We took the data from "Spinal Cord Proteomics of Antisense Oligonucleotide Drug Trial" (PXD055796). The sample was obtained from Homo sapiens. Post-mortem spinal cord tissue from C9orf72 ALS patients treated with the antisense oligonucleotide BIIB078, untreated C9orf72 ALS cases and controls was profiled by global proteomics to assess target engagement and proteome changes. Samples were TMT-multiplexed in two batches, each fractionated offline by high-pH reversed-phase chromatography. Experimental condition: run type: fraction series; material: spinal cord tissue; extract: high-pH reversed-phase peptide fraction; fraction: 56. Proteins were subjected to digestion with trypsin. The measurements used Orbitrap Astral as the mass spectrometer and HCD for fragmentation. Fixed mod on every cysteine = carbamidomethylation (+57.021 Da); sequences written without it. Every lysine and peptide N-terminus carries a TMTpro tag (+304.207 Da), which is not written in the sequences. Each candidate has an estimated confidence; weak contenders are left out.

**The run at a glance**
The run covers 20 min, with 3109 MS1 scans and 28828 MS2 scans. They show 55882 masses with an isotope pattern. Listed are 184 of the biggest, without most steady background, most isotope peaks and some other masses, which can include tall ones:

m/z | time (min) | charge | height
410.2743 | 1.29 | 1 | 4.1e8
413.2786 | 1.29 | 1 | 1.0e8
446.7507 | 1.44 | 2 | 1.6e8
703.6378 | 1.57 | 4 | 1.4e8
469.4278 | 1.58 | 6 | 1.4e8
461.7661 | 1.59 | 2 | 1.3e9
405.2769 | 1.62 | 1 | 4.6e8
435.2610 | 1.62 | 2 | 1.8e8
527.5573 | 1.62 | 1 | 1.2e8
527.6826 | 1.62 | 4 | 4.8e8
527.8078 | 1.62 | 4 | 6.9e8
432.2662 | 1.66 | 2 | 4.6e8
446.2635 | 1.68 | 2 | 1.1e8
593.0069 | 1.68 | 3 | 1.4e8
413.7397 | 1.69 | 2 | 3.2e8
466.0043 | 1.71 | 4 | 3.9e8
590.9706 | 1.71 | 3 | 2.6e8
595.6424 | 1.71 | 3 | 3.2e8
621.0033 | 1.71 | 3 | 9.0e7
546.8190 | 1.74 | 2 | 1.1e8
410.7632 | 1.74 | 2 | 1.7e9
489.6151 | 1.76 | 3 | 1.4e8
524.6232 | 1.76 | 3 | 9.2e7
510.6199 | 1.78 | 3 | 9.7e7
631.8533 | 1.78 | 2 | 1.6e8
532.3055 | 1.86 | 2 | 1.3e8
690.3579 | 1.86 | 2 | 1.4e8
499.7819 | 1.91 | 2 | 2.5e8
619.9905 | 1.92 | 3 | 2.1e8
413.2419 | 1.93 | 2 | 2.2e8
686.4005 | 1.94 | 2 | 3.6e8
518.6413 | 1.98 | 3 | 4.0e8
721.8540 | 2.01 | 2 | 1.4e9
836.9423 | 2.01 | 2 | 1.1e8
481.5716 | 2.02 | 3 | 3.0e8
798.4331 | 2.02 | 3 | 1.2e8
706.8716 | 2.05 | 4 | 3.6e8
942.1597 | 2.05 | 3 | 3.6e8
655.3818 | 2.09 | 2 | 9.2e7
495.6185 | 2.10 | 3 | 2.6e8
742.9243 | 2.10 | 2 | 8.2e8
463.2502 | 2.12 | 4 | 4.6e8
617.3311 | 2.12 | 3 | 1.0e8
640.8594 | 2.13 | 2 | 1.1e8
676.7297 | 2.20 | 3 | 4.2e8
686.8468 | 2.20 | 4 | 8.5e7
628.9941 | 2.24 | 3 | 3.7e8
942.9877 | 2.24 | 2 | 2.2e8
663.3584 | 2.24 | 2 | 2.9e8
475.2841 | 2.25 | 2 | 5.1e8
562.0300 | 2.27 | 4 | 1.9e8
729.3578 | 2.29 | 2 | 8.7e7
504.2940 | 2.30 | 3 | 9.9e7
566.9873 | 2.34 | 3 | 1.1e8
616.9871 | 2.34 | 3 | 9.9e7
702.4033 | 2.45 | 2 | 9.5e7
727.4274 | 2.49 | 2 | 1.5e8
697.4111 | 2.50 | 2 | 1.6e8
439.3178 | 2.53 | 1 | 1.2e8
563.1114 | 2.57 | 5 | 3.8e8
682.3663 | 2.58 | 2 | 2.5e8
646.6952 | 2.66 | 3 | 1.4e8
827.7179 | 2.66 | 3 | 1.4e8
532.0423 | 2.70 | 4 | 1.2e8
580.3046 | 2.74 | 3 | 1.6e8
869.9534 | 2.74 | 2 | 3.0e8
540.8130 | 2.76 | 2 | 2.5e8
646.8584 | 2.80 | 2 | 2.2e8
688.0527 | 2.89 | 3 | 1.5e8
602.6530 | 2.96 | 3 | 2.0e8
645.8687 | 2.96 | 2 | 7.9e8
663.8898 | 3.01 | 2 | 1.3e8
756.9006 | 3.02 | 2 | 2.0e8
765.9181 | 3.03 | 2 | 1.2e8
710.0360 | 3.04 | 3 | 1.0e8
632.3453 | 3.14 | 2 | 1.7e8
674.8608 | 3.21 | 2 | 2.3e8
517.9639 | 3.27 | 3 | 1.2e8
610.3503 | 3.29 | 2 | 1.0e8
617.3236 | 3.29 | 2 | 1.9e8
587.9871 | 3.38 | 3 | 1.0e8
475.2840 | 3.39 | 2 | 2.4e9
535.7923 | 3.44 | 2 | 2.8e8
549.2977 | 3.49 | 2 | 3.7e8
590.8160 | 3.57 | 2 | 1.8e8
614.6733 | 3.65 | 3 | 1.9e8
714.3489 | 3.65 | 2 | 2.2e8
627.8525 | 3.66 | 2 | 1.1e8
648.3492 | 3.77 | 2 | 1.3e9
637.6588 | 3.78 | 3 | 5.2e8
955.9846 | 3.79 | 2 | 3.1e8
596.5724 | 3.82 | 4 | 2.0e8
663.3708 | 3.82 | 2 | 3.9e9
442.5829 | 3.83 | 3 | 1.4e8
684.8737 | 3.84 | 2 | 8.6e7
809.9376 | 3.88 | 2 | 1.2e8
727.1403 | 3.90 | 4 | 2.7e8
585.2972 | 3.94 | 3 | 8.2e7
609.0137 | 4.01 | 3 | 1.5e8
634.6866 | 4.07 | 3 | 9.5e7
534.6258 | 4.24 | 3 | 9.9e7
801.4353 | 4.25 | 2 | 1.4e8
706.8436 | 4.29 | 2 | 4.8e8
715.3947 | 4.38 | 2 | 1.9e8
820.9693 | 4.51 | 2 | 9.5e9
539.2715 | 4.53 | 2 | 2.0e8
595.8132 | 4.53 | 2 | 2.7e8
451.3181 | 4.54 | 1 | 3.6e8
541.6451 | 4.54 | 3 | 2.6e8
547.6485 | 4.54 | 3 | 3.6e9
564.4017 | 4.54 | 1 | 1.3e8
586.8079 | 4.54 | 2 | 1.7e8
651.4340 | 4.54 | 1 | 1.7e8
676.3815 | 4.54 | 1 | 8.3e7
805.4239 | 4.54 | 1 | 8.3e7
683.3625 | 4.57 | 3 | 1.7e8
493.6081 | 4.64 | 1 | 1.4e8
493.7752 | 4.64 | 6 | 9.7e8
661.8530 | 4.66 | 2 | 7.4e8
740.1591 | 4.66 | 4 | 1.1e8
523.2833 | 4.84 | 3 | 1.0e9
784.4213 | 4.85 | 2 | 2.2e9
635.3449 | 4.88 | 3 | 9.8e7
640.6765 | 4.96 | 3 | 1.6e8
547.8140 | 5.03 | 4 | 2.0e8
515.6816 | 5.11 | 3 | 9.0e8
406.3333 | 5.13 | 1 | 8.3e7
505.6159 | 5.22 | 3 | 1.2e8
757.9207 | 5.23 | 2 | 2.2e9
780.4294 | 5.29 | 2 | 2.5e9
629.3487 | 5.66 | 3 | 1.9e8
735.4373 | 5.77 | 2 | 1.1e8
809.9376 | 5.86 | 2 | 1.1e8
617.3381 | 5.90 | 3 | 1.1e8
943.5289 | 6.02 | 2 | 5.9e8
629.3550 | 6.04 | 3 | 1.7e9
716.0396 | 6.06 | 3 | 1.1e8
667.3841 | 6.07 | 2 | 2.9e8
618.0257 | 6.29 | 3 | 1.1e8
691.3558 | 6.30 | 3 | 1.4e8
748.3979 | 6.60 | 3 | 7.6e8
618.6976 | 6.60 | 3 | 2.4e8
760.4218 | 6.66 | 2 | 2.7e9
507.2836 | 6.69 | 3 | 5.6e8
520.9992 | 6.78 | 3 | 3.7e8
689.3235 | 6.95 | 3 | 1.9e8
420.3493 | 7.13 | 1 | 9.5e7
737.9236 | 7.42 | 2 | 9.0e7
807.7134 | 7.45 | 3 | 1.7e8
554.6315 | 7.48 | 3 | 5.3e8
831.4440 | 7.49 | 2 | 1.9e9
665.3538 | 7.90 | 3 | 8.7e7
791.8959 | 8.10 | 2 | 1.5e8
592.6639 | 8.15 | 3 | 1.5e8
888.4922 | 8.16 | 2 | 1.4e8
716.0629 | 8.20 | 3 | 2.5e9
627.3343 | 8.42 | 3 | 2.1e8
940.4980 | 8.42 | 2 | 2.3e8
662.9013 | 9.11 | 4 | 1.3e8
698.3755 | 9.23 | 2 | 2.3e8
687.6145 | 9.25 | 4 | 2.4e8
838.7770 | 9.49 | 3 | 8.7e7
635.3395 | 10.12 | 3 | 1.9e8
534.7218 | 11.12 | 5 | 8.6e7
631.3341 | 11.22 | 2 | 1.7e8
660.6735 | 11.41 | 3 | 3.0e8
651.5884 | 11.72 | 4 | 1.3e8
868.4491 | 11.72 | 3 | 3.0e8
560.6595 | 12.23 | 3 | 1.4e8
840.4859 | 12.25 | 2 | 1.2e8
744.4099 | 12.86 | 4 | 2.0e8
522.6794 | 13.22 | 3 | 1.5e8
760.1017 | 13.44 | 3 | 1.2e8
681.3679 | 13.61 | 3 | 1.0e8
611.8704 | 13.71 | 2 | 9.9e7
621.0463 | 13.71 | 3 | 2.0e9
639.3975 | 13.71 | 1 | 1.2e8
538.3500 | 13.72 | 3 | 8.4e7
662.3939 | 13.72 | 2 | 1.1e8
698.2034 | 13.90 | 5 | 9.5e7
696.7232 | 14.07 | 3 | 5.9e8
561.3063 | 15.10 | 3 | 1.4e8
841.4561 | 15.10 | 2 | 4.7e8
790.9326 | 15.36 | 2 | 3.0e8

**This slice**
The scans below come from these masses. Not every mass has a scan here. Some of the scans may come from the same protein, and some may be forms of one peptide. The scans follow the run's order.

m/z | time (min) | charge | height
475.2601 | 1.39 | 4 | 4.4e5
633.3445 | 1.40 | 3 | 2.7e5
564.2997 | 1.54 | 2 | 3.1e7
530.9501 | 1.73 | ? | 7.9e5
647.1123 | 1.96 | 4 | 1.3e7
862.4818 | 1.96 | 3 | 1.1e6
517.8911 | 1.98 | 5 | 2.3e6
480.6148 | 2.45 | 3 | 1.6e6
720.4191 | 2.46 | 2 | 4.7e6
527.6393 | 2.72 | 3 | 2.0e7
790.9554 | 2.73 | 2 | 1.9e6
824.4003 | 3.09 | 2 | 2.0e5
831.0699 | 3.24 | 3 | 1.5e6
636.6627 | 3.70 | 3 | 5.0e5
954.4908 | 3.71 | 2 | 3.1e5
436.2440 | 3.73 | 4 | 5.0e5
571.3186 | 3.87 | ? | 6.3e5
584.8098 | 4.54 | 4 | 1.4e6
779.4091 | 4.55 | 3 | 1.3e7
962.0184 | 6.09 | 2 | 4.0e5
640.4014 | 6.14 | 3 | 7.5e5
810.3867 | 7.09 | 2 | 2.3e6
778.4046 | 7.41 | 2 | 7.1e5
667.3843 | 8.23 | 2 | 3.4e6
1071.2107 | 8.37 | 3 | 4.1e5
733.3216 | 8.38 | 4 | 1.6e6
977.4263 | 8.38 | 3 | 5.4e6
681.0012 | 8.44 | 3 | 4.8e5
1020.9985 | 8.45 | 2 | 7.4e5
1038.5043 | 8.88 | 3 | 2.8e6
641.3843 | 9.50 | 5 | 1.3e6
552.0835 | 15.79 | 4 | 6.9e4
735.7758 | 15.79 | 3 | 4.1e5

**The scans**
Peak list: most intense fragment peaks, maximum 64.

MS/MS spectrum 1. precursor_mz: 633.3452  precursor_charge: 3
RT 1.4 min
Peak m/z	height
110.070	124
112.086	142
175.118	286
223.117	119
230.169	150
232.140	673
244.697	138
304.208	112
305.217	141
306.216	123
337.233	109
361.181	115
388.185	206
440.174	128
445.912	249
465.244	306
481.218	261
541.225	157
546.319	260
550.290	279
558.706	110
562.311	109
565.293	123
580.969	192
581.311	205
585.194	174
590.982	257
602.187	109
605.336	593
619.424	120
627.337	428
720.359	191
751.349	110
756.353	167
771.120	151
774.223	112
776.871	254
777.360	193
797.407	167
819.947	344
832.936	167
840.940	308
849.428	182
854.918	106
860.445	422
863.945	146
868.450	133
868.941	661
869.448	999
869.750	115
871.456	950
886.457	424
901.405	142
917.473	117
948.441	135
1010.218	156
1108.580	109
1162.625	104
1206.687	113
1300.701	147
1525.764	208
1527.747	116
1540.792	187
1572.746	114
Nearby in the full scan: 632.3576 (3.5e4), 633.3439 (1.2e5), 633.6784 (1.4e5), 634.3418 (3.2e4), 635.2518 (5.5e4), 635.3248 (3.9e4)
Labelled peaks: 175.118 = y1; 232.140 = y2; 361.181 = y3; 388.185 = y6++; 481.218 = y8++; 627.337 = p-H2O+++; 112.086 = imm. R-NH3
Matches: {"KAEGEREEEGR": 0.90}

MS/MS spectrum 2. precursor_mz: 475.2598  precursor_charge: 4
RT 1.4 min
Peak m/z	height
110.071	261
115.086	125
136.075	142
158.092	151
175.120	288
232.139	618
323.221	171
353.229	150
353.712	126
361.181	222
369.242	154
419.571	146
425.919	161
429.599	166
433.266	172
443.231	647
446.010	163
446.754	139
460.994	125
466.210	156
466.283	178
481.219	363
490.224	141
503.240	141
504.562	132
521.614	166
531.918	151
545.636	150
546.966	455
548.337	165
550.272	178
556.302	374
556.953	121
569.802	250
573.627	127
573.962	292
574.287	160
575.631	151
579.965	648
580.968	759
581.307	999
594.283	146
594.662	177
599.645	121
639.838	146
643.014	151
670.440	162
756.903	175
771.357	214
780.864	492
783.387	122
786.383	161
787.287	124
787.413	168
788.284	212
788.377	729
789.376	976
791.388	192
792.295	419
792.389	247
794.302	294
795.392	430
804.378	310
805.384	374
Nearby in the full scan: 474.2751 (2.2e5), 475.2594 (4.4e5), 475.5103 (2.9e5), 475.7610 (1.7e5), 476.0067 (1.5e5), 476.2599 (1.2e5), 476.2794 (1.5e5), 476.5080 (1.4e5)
Same neutral mass as scan 1, at another charge and at about the same time. The peaks in common include that scan's y1, y2, y3 and y8++.
Labelled peaks: 175.120 = y1; 232.139 = y2; 361.181 = y3; 490.224 = y4; 481.219 = y8++; 556.302 = b9+++; 158.092 = y1-NH3
Matches: {"KAEGEREEEGR": 0.90}

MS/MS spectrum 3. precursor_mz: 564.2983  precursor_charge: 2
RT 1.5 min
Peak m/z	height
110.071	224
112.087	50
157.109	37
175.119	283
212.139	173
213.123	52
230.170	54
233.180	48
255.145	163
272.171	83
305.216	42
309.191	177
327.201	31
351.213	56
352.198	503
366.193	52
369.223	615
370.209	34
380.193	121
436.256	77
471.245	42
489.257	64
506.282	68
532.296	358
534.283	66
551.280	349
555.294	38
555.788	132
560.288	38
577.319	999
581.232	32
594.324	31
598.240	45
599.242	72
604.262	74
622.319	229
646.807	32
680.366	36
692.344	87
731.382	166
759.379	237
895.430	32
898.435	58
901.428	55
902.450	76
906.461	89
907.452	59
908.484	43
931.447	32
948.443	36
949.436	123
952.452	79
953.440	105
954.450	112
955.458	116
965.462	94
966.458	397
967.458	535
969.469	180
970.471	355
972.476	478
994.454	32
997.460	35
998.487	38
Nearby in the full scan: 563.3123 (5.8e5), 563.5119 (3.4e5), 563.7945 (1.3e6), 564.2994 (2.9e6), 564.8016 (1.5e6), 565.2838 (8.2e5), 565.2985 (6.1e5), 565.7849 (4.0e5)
Labelled peaks: 175.119 = y1; 272.171 = y2; 369.223 = y3; 506.282 = y4; 577.319 = y5; 692.344 = y6; 436.256 = b1; 551.280 = b2; 622.319 = b3; 759.379 = b4; 380.193 = b4++; 157.109 = y1-H2O; 255.145 = y2-NH3; 351.213 = y3-H2O; 352.198 = y3-NH3; 489.257 = y4-NH3; 560.288 = y5-NH3; 594.324 = a3; 731.382 = a4; 555.294 = p-H2O++; 555.788 = p-NH3++; 110.071 = imm. H; 112.087 = imm. R-NH3; 305.216 = tag ion
Matches: {"MDAHPPR": 0.99}

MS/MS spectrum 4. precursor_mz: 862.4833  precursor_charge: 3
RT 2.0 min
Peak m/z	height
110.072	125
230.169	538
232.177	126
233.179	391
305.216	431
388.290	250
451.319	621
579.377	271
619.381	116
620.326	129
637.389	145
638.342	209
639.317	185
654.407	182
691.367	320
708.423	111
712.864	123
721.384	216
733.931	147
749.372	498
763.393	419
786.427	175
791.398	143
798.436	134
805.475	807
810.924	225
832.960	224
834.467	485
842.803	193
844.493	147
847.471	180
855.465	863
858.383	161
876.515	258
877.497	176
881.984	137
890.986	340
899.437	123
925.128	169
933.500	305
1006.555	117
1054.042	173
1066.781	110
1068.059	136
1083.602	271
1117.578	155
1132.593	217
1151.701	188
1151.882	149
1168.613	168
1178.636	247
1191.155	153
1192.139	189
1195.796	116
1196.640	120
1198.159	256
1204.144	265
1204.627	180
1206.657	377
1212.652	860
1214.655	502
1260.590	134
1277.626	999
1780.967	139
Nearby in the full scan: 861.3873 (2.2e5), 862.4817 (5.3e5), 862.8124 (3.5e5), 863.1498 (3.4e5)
Labelled peaks: 451.319 = y1; 579.377 = y2; 708.423 = y3; 805.475 = y4; 876.515 = y5; 1083.602 = y13++; 691.367 = b3; 933.500 = b5; 1277.626 = b8; 639.317 = b8++; 855.465 = b9++; 1780.967 = b10; 890.986 = b10++; 1068.059 = b13++; 1260.590 = b8-NH3; 881.984 = b10-H2O++; 305.216 = tag ion
Matches: {"DRDLEQTDKAPEQK": 0.99}

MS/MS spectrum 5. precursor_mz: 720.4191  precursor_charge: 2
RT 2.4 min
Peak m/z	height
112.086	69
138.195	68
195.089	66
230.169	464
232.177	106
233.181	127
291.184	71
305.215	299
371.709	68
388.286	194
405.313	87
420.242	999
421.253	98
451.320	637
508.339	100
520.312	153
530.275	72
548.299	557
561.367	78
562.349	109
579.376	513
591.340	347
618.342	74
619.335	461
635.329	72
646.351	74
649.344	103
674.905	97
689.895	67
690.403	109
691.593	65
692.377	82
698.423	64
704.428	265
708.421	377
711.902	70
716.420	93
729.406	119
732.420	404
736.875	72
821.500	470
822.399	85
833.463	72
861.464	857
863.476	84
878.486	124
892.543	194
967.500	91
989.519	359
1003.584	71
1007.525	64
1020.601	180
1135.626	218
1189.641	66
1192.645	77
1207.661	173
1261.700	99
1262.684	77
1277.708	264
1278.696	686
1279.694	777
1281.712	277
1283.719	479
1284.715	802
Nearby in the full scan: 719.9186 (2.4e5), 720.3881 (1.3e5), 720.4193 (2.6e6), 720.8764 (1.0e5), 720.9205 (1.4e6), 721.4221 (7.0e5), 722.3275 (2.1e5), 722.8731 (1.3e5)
Labelled peaks: 451.320 = y1; 579.376 = y2; 708.421 = y3; 821.500 = y4; 892.543 = y5; 1020.601 = y6; 420.242 = b1; 548.299 = b2; 619.335 = b3; 732.420 = b4; 861.464 = b5; 989.519 = b6; 561.367 = y2-H2O; 562.349 = y2-NH3; 690.403 = y3-H2O; 591.340 = a3; 704.428 = a4; 833.463 = a5; 711.902 = p-NH3++; 305.215 = tag ion
Matches: {"DQALEQK": 0.99}

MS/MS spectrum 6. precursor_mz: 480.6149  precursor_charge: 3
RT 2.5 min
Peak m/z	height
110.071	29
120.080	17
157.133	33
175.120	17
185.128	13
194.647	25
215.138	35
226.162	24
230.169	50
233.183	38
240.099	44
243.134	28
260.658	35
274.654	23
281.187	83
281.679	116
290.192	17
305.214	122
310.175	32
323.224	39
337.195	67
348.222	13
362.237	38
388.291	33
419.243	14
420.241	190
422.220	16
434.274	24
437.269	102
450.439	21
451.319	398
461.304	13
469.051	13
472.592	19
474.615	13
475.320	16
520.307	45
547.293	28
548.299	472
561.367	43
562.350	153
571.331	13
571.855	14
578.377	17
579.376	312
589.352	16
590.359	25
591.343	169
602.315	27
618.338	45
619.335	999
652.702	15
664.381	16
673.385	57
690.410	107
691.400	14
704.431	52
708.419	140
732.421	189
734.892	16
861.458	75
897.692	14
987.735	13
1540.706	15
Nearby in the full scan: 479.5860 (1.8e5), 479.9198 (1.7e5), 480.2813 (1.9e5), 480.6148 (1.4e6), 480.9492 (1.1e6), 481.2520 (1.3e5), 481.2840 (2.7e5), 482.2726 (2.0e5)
Same neutral mass as scan 5, in a different charge state and at about the same time. Recurring here: scan 5's b1, b2, b3, b4, b5, y1, y2 and y3.
Labelled peaks: 451.319 = y1; 226.162 = y1++; 579.376 = y2; 290.192 = y2++; 708.419 = y3; 420.241 = b1; 548.299 = b2; 619.335 = b3; 732.421 = b4; 861.458 = b5; 561.367 = y2-H2O; 562.350 = y2-NH3; 281.679 = y2-NH3++; 690.410 = y3-H2O; 691.400 = y3-NH3; 602.315 = b3-NH3; 520.307 = a2; 591.343 = a3; 474.615 = p-H2O+++; 157.133 = int(AL-CO); 185.128 = int(AL); 215.138 = int(LE-CO); 243.134 = int(LE); 305.214 = tag ion
Matches: {"DQALEQK": 0.95}

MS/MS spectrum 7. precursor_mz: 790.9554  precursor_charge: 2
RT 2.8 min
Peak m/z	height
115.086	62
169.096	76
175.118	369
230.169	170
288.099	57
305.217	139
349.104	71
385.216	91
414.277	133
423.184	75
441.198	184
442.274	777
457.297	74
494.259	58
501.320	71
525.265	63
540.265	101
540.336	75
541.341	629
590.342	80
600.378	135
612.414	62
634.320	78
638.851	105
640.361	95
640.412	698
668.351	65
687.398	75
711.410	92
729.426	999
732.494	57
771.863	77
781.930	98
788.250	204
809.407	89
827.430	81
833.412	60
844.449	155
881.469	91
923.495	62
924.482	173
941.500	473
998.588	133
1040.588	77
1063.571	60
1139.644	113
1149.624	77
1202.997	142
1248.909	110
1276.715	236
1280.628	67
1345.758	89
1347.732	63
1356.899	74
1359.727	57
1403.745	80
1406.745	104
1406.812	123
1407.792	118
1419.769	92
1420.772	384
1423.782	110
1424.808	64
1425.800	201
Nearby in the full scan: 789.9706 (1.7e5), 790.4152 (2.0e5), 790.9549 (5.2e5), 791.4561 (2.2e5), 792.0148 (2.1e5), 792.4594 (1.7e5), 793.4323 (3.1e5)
Labelled peaks: 175.118 = y1; 501.320 = y4; 600.378 = y5; 729.426 = y6; 844.449 = y7; 941.500 = y8; 1040.588 = y9; 1139.644 = y10; 442.274 = b1; 541.341 = b2; 640.412 = b3; 590.342 = b8++; 1406.812 = b10; 385.216 = y3-NH3; 711.410 = y6-H2O; 827.430 = y7-NH3; 923.495 = y8-H2O; 924.482 = y8-NH3; 1063.571 = b7-NH3; 414.277 = a1; 612.414 = a3; 441.198 = int(VPN(deam)E); 540.265 = int(PN(deam)EVV); 305.217 = tag ion
Matches: {"HVVPN(deam)EVVVQR": 0.99}

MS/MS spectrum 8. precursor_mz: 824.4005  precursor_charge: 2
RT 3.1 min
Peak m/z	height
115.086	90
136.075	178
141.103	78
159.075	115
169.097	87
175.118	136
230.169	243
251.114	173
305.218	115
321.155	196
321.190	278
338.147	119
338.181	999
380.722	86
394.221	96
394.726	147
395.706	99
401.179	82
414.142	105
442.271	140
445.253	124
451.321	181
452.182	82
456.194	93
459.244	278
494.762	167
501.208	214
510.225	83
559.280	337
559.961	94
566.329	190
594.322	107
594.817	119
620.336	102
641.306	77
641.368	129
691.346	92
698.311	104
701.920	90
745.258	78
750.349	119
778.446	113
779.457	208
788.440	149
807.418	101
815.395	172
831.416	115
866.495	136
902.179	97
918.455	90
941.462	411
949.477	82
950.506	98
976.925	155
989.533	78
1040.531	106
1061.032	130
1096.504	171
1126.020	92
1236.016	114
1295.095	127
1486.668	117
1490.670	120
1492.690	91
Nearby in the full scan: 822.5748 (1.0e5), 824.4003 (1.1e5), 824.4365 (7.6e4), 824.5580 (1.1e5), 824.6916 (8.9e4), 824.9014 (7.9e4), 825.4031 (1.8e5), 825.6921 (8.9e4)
Labelled peaks: 175.118 = y1; 338.181 = y2; 510.225 = y4; 698.311 = y6; 594.322 = b3; 778.446 = b5; 950.506 = b7; 321.155 = y2-NH3; 566.329 = a3; 815.395 = p-H2O++; 136.075 = imm. Y
Matches: {"GTMIAGDTSGDYR": 0.99}

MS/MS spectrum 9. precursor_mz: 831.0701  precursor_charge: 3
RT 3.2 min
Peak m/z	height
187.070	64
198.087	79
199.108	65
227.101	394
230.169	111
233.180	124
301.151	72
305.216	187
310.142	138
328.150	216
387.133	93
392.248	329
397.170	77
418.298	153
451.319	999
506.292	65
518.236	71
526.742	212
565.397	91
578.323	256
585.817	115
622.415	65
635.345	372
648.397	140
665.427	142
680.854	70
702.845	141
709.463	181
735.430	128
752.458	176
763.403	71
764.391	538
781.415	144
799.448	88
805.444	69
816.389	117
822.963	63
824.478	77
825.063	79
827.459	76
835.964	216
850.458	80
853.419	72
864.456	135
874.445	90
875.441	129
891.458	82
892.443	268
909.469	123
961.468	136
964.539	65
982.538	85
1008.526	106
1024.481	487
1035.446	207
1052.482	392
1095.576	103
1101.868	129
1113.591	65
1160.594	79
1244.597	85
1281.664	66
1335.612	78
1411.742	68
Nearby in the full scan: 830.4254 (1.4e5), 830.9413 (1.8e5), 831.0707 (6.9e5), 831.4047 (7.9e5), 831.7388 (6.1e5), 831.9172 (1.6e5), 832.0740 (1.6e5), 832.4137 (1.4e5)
Labelled peaks: 451.319 = y1; 665.427 = y3; 752.458 = y4; 392.248 = b1; 578.323 = b2; 635.345 = b3; 764.391 = b4; 892.443 = b5; 1052.482 = b6; 648.397 = y3-NH3; 735.430 = y4-NH3; 850.458 = y5-NH3; 1008.526 = y7-NH3; 1095.576 = y8-NH3; 874.445 = b5-H2O; 1035.446 = b6-NH3; 864.456 = a5; 1024.481 = a6; 825.063 = p-H2O+++; 187.070 = int(GE); 199.108 = int(PE-CO); 227.101 = int(PE); 310.142 = int(PET-H2O); 328.150 = int(PET); 387.133 = int(CPE); 305.216 = tag ion
Matches: {"SWGEQCPETSGTDSGR(cit)K": 0.90}

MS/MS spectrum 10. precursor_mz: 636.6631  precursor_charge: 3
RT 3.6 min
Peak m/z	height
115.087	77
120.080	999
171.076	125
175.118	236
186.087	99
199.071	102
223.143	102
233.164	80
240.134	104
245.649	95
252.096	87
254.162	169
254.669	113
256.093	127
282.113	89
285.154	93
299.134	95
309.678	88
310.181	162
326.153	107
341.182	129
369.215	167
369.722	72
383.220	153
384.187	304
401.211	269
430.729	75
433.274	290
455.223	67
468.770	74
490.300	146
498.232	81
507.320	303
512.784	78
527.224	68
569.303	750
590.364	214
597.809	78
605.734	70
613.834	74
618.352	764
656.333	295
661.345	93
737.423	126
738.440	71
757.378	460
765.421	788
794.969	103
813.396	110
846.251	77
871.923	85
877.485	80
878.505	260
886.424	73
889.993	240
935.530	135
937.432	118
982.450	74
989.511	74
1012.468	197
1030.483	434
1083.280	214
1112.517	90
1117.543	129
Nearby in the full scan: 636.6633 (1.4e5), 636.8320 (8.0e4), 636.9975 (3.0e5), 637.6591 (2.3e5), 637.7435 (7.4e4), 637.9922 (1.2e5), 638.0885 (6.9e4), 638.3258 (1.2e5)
Labelled peaks: 175.118 = y1; 401.211 = y3; 569.303 = y5; 285.154 = y5++; 656.333 = y6; 757.378 = y7; 886.424 = y8; 1030.483 = y10; 433.274 = b1; 490.300 = b2; 618.352 = b3; 765.421 = b4; 878.505 = b5; 935.530 = b6; 384.187 = y3-NH3; 455.223 = y4-NH3; 1012.468 = y10-H2O; 590.364 = a3; 737.423 = a4; 186.087 = int(GQ); 120.080 = imm. F
Matches: {"QGQFLGSETSPAPER": 0.99}

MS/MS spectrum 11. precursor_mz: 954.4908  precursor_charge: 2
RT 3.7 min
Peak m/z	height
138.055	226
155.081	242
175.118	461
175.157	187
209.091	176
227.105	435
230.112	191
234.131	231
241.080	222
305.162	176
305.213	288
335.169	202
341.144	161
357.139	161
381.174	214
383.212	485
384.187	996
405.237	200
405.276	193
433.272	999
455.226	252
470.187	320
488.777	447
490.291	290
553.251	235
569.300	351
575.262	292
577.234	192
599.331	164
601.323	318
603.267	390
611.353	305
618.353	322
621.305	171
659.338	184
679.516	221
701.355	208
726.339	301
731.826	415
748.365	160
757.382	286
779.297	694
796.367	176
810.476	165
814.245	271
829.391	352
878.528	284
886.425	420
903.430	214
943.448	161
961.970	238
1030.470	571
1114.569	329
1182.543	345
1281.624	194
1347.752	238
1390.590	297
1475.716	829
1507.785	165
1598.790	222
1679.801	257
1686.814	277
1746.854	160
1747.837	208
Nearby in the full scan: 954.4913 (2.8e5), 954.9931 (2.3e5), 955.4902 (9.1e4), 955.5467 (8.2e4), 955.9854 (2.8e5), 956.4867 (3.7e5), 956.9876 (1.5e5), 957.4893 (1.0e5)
The same neutral mass as scan 10, at another charge and at about the same time. Shared peaks include that scan's b1, b2, b3, y1, y5, y7, y8 and y10.
Labelled peaks: 175.118 = y1; 569.300 = y5; 757.382 = y7; 886.425 = y8; 1030.470 = y10; 1475.716 = y14; 433.272 = b1; 490.291 = b2; 618.353 = b3; 1507.785 = b12; 384.187 = y3-NH3; 455.226 = y4-NH3; 601.323 = b3-NH3; 405.276 = a1; 305.213 = tag ion
Matches: {"QGQFLGSETSPAPER": 0.99}

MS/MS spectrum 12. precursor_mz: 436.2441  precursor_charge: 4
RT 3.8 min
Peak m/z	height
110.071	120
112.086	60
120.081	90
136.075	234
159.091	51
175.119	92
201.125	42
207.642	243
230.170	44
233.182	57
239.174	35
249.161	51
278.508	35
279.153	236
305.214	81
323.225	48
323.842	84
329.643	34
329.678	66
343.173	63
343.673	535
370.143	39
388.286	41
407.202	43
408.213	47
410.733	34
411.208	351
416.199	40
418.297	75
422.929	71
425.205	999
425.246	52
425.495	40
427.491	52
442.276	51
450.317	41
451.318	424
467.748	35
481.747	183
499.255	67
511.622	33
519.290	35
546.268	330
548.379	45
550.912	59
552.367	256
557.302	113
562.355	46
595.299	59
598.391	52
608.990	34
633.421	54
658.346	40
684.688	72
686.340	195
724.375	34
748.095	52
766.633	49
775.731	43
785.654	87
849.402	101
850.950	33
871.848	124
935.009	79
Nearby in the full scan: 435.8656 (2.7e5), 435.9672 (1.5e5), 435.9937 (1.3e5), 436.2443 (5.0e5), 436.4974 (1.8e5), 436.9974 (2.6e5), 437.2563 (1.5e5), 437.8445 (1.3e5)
Labelled peaks: 451.318 = y1; 552.367 = y2; 442.276 = b1; 557.302 = b2; 279.153 = b2++; 686.340 = b3; 343.673 = b3++; 849.402 = b4; 425.205 = b4++; 481.747 = b5++; 546.268 = b6++; 633.421 = y3-H2O; 416.199 = b4-H2O++; 658.346 = a3; 110.071 = imm. H; 136.075 = imm. Y; 305.214 = tag ion
Matches: {"HDEYLEVTK": 0.99}

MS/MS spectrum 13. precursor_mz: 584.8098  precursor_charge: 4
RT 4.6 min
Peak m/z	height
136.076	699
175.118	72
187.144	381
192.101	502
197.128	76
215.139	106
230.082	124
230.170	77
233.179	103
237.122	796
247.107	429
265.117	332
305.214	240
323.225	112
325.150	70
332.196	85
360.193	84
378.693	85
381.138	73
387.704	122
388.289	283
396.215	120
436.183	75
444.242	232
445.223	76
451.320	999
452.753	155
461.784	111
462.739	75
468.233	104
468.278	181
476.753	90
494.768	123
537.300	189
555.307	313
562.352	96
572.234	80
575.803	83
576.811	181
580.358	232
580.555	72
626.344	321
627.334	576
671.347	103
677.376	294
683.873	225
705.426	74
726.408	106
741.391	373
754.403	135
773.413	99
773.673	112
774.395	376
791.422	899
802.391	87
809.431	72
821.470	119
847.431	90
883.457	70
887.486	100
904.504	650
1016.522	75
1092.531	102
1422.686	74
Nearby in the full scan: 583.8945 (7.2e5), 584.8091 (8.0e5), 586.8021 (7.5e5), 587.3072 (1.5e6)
Labelled peaks: 451.320 = y1; 461.784 = y5++; 576.811 = y7++; 627.334 = y8++; 683.873 = y9++; 741.391 = y10++; 468.278 = b1; 555.307 = b2; 626.344 = b3; 754.403 = b4; 705.426 = y3-NH3; 847.431 = y12-NH3++; 537.300 = b2-H2O; 726.408 = a4; 580.555 = p-NH3++++; 136.076 = imm. Y; 305.214 = tag ion
Matches: {"YSAQTDITDDSLDRK": 0.99}

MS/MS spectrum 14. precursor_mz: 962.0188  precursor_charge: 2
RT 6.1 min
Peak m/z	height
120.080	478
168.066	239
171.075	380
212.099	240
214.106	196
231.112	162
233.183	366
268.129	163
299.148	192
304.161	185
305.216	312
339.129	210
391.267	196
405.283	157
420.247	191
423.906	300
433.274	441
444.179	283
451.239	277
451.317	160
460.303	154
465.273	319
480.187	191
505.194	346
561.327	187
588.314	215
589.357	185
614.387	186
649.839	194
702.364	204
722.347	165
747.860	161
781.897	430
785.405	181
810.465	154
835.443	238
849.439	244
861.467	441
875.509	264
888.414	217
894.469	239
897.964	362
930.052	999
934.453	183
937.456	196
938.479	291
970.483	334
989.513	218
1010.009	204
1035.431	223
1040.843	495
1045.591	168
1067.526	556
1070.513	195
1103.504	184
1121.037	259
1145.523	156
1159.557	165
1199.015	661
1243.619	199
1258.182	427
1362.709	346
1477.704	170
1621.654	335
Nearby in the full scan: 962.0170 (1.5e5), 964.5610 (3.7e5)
Labelled peaks: 451.317 = y1; 614.387 = y2; 1362.709 = y8; 433.274 = b1; 561.327 = b2; 938.479 = b5; 1067.526 = b6; 405.283 = a1; 120.080 = imm. F
Matches: {"QQFTEEEIYK": 0.99}

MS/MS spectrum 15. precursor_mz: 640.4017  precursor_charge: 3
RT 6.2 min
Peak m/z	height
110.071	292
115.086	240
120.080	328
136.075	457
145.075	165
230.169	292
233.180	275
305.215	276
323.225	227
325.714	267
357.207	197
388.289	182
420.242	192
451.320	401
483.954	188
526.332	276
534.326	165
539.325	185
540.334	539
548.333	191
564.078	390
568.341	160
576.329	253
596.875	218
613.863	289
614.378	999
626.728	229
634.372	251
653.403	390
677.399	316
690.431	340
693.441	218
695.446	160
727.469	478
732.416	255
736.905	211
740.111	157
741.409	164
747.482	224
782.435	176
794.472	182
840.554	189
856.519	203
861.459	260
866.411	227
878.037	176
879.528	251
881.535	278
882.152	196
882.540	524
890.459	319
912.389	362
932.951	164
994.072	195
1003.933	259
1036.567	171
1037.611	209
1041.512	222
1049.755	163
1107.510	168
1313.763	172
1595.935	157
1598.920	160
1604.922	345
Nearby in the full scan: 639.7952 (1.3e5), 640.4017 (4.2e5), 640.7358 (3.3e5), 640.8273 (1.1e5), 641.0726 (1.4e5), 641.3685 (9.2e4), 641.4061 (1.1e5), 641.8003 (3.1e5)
Labelled peaks: 451.320 = y1; 614.378 = y2; 727.469 = y3; 840.554 = y4; 540.334 = b5++; 596.875 = b6++; 653.403 = b7++; 136.075 = imm. Y; 305.215 = tag ion
Matches: {"GGKPMIIYK": 0.95}

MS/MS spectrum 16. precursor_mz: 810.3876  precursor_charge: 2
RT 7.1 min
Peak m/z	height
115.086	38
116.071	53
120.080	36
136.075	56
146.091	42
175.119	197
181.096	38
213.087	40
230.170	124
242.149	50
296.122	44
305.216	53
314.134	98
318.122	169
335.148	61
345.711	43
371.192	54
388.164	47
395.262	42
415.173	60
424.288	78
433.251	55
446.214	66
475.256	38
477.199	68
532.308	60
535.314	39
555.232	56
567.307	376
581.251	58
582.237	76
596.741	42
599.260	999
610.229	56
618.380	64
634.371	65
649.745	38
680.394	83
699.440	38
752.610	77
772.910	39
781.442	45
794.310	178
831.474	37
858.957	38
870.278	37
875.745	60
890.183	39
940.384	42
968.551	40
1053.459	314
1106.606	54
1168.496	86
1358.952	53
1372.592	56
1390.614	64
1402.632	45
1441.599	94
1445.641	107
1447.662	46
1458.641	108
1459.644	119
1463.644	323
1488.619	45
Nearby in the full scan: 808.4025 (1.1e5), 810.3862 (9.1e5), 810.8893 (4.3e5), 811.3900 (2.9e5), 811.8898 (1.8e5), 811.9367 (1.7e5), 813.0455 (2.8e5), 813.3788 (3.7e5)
Labelled peaks: 175.119 = y1; 335.148 = y2; 599.260 = y4; 940.384 = y7; 1053.459 = y8; 1168.496 = y9; 567.307 = b2; 680.394 = b3; 1445.641 = b9; 318.122 = y2-NH3; 581.251 = y4-H2O; 582.237 = y4-NH3; 794.310 = y6-NH3; 424.288 = a1; 213.087 = int(PD); 296.122 = int(PDT-H2O); 314.134 = int(PDT); 477.199 = int(PDTY); 120.080 = imm. F; 136.075 = imm. Y; 305.216 = tag ion
Matches: {"FDLEPDTYCR": 0.99}

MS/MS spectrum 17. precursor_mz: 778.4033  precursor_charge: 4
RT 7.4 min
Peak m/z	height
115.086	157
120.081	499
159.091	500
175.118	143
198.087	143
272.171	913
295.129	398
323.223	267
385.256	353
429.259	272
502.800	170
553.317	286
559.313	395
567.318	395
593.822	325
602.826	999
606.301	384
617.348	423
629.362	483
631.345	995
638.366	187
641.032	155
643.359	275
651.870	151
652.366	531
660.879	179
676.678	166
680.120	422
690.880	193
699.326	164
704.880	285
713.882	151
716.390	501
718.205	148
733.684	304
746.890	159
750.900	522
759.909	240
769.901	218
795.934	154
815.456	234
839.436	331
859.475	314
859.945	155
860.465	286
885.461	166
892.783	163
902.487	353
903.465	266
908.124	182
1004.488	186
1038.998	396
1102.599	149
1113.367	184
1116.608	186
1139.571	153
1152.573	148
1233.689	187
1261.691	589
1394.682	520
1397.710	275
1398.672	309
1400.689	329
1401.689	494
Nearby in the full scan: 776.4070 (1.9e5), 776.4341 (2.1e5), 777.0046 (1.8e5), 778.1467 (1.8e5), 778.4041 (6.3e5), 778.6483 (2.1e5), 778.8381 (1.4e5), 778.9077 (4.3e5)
Labelled peaks: 175.118 = y1; 272.171 = y2; 385.256 = y3; 606.301 = y22++++; 559.313 = b7++; 602.826 = b8++; 652.366 = b9++; 716.390 = b10++; 759.909 = b11++; 859.945 = b13++; 903.465 = b14++; 1004.488 = b16++; 593.822 = b8-H2O++; 643.359 = b9-H2O++; 750.900 = b11-H2O++; 1038.998 = b17-H2O++; 1139.571 = b19-NH3++; 159.091 = imm. W
Matches: {"RPEETTVSVQSAESSDSLSWSRLPR with an M+2 precursor": 0.90}

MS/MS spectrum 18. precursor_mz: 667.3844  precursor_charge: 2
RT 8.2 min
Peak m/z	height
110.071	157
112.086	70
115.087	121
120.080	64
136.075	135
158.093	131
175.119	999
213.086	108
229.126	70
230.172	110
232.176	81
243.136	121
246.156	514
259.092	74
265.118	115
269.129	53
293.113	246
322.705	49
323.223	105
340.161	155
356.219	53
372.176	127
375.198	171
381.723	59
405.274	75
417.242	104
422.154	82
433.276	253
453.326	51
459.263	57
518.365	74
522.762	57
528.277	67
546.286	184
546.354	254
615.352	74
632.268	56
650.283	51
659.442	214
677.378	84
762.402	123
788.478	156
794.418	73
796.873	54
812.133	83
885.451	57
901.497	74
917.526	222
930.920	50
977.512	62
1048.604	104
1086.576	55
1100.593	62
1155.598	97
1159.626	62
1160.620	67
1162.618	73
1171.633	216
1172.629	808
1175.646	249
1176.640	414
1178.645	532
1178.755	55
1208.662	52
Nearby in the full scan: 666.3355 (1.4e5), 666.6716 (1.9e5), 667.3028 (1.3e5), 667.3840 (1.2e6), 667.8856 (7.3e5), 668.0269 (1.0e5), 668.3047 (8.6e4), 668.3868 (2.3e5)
Labelled peaks: 175.119 = y1; 417.242 = y3; 546.286 = y4; 901.497 = y7; 433.276 = b1; 546.354 = b2; 659.442 = b3; 788.478 = b4; 917.526 = b5; 158.093 = y1-NH3; 528.277 = y4-H2O; 405.274 = a1; 518.365 = a2; 356.219 = int(LLE); 372.176 = int(LEE); 112.086 = imm. R-NH3
Matches: {"QLLEELER": 0.95}

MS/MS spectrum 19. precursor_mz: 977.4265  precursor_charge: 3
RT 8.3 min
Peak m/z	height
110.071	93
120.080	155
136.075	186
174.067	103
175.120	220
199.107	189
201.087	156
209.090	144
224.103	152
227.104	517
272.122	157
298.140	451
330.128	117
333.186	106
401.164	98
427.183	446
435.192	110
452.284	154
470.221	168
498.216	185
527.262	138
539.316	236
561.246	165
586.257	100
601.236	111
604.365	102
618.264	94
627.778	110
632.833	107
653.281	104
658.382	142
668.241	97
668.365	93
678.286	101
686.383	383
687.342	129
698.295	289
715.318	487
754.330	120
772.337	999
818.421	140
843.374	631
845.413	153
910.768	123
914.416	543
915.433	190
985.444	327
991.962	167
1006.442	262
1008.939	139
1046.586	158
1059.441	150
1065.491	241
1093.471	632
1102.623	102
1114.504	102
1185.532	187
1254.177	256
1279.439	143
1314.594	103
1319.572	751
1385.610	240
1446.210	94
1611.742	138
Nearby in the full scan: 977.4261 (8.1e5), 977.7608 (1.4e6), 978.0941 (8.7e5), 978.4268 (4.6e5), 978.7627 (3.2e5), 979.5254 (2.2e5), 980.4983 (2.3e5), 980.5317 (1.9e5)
Labelled peaks: 175.120 = y1; 561.246 = y4; 618.264 = y5; 715.318 = y6; 772.337 = y7; 843.374 = y8; 914.416 = y9; 985.444 = y10; 1114.504 = y11; 1185.532 = y12; 1314.594 = y13; 1385.610 = y14; 452.284 = b1; 539.316 = b2; 686.383 = b3; 1006.442 = b5; 1093.471 = b6; 1319.572 = b8; 272.122 = y4-H2O++; 601.236 = y5-NH3; 698.295 = y6-NH3; 754.330 = y7-H2O; 668.365 = b3-H2O; 658.382 = a3; 199.107 = int(PE-CO); 201.087 = int(EA); 227.104 = int(PE); 298.140 = int(PEA); 330.128 = int(EAE); 401.164 = int(EAEA); 427.183 = int(EPEA); 498.216 = int(PEAEA); 653.281 = int(PEPEAE); 120.080 = imm. F
Matches: {"FSFCCSPEPEAEAEAAAGPGPCER": 0.99}

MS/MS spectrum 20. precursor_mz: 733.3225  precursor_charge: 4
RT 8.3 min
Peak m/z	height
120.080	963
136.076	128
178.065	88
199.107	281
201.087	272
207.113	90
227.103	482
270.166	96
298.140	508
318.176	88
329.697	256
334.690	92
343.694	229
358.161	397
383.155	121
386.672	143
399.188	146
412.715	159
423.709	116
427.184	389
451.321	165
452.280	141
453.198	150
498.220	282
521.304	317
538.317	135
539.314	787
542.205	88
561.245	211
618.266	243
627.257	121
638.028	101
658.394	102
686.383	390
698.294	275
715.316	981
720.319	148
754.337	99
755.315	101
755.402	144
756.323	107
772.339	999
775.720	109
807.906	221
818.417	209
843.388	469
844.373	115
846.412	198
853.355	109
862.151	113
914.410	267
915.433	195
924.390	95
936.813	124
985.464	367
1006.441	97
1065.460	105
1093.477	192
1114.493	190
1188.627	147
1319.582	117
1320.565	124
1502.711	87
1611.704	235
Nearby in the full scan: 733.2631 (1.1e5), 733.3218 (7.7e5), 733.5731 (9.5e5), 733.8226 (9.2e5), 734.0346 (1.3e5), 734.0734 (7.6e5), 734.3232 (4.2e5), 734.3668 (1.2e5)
The same neutral mass as scan 19, in a different charge state and at about the same time. Shared peaks include scan 19's b6, b8, y4, y5, y6, y7, y9 and y11.
Labelled peaks: 561.245 = y4; 618.266 = y5; 715.316 = y6; 358.161 = y6++; 772.339 = y7; 386.672 = y7++; 914.410 = y9; 1114.493 = y11; 1611.704 = y16; 452.280 = b1; 539.314 = b2; 686.383 = b3; 846.412 = b4; 1006.441 = b5; 1093.477 = b6; 1319.582 = b8; 698.294 = y6-NH3; 754.337 = y7-H2O; 755.315 = y7-NH3; 521.304 = b2-H2O; 658.394 = a3; 818.417 = a4; 199.107 = int(PE-CO); 201.087 = int(EA); 227.103 = int(PE); 298.140 = int(PEA); 427.184 = int(EPEA); 453.198 = int(PEPE); 498.220 = int(PEAEA); 627.257 = int(PEAEAE); 120.080 = imm. F
Matches: {"FSFCCSPEPEAEAEAAAGPGPCER": 0.99}

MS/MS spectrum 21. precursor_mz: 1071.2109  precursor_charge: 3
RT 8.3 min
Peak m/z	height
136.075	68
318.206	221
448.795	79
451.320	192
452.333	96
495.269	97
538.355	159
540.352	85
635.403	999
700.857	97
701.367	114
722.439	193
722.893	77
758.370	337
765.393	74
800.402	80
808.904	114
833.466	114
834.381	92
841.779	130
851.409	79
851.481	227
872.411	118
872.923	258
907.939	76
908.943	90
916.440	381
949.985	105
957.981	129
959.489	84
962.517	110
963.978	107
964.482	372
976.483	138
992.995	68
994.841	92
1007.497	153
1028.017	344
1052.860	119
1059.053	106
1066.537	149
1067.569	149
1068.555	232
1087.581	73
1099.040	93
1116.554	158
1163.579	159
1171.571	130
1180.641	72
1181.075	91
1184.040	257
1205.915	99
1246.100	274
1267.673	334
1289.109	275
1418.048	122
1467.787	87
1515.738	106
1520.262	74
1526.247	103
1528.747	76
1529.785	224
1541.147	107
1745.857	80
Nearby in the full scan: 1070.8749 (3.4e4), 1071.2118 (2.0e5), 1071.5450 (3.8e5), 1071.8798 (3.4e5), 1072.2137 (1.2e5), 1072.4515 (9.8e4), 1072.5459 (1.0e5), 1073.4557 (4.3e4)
Labelled peaks: 451.320 = y1; 538.355 = y2; 635.403 = y3; 318.206 = y3++; 722.439 = y4; 851.481 = y5; 1067.569 = y7; 1180.641 = y8; 1267.673 = y9; 1467.787 = y11; 1087.581 = b6; 700.857 = b9++; 1515.738 = b10; 758.370 = b10++; 808.904 = b11++; 872.923 = b12++; 916.440 = b13++; 1116.554 = b17++; 1181.075 = b18++; 1289.109 = b20++; 833.466 = y5-H2O; 962.517 = y6-H2O; 907.939 = b13-NH3++; 963.978 = b14-H2O++; 964.482 = b14-NH3++; 1007.497 = b15-H2O++
Matches: {"DRWPEVSPEDTQSLSLSEESPSK": 0.99}

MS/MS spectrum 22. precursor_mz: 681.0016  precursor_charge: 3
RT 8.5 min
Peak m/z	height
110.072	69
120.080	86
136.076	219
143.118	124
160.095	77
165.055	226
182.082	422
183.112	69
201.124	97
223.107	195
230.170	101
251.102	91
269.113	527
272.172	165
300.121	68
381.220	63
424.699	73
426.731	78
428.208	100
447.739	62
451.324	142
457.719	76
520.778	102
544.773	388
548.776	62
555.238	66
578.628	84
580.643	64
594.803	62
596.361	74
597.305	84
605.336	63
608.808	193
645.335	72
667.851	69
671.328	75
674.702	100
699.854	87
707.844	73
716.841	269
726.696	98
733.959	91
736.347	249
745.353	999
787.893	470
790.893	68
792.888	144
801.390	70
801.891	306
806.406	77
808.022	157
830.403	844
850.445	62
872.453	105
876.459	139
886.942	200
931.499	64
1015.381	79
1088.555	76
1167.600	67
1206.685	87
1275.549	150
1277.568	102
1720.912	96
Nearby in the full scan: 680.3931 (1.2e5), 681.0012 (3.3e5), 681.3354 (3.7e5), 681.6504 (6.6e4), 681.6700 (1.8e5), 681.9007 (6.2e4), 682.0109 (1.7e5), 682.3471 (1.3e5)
Labelled peaks: 182.082 = y1; 269.113 = y2; 605.336 = b2; 381.220 = b3++; 876.459 = b4; 1088.555 = b6; 544.773 = b6++; 608.808 = b7++; 716.841 = b9++; 745.353 = b10++; 801.891 = b11++; 830.403 = b12++; 886.942 = b13++; 251.102 = y2-H2O; 707.844 = b9-H2O++; 736.347 = b10-H2O++; 792.888 = b11-H2O++; 183.112 = int(LS-H2O); 201.124 = int(LS); 136.076 = imm. Y
Matches: {"NWRDPDQTDGLGLSY": 0.99}

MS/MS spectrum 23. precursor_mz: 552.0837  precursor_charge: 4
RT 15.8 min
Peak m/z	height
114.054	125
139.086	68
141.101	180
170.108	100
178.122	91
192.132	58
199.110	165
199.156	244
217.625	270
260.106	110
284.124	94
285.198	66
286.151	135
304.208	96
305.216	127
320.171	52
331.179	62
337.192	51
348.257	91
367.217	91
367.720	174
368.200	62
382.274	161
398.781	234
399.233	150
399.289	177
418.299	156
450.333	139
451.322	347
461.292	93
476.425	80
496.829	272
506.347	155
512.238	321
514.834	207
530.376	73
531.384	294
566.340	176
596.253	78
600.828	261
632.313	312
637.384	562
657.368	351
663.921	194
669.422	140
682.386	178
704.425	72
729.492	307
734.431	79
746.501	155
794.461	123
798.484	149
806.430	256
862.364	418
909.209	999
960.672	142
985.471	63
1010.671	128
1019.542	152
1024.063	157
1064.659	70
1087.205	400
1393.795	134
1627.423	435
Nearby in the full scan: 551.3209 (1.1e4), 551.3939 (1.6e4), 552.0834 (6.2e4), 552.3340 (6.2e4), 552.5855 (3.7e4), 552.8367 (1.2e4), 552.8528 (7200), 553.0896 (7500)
Labelled peaks: 451.322 = y1; 566.340 = y2; 637.384 = y3; 734.431 = y4; 367.720 = y4++; 682.386 = y10++; 418.299 = b1; 531.384 = b2; 729.492 = b4; 1010.671 = b7-H2O; 284.124 = int(PAD); 305.216 = tag ion
Matches: {"LIPTLVSIMQAPADK": 0.99}

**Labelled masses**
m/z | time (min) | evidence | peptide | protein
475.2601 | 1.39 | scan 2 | KAEGEREEEGR | MAP1A
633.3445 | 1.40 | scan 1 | KAEGEREEEGR | MAP1A
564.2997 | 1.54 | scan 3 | MDAHPPR | GSN
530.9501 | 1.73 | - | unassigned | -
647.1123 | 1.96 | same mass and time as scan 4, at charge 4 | DRDLEQTDKAPEQK | MAP1A
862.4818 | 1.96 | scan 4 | DRDLEQTDKAPEQK | MAP1A
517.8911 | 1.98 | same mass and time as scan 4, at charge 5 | DRDLEQTDKAPEQK | MAP1A
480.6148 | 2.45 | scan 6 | DQALEQK | MAP1A
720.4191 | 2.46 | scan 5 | DQALEQK | MAP1A
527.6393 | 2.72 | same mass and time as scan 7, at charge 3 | HVVPN(deam)EVVVQR | GSN
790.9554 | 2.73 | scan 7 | HVVPN(deam)EVVVQR | GSN
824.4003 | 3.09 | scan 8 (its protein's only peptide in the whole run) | GTMIAGDTSGDYR | ANXA7 (rests on one peptide)
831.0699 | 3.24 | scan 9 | SWGEQCPETSGTDSGR(cit)K | ITPKB
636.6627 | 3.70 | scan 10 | QGQFLGSETSPAPER | ITPKB
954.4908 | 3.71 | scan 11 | QGQFLGSETSPAPER | ITPKB
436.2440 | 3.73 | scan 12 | HDEYLEVTK | MAP1A
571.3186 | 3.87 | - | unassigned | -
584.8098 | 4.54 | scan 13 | YSAQTDITDDSLDRK | MAP1A
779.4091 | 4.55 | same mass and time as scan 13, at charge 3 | YSAQTDITDDSLDRK | MAP1A
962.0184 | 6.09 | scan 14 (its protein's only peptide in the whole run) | QQFTEEEIYK | PAF1 (rests on one peptide)
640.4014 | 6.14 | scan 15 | GGKPMIIYK | GSN
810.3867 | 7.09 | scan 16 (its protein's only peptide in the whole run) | FDLEPDTYCR | PCOLCE (rests on one peptide)
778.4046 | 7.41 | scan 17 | RPEETTVSVQSAESSDSLSWSRLPR with an M+2 precursor | ITPKB
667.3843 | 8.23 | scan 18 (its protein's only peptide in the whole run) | QLLEELER | ARGLU1 (rests on one peptide)
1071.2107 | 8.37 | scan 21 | DRWPEVSPEDTQSLSLSEESPSK | MAP1A
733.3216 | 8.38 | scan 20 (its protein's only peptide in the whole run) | FSFCCSPEPEAEAEAAAGPGPCER | SQSTM1 (rests on one peptide)
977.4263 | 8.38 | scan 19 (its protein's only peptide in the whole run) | FSFCCSPEPEAEAEAAAGPGPCER | SQSTM1 (rests on one peptide)
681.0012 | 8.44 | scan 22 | NWRDPDQTDGLGLSY | GSN
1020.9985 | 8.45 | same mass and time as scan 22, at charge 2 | NWRDPDQTDGLGLSY | GSN
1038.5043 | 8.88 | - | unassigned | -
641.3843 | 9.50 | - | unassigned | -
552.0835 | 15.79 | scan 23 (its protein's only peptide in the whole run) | LIPTLVSIMQAPADK | IPO9 (rests on one peptide)
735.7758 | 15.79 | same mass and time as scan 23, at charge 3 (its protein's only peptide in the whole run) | LIPTLVSIMQAPADK | IPO9 (rests on one peptide)

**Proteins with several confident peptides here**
- Scans 1, 2, 4, 5, 6, 12, 13 and 21: 6 peptides of Microtubule-associated protein 1A (MAP1A, P78559). These scans cover residues 1184-1206, 1273-1287, 1520-1533, 1548-1554, 1911-1921 and 2214-2222 of its 2803 residues.
- Scans 3, 7, 15 and 22: 4 peptides of Gelsolin (GSN, P06396). These scans cover residues 178-188, 395-409, 540-548 and 662-668 of its 782 residues.
- Scans 9, 10, 11 and 17: 3 peptides of Inositol-trisphosphate 3-kinase B (ITPKB, P27987). These scans cover residues 204-220, 346-360 and 392-416 of its 946 residues.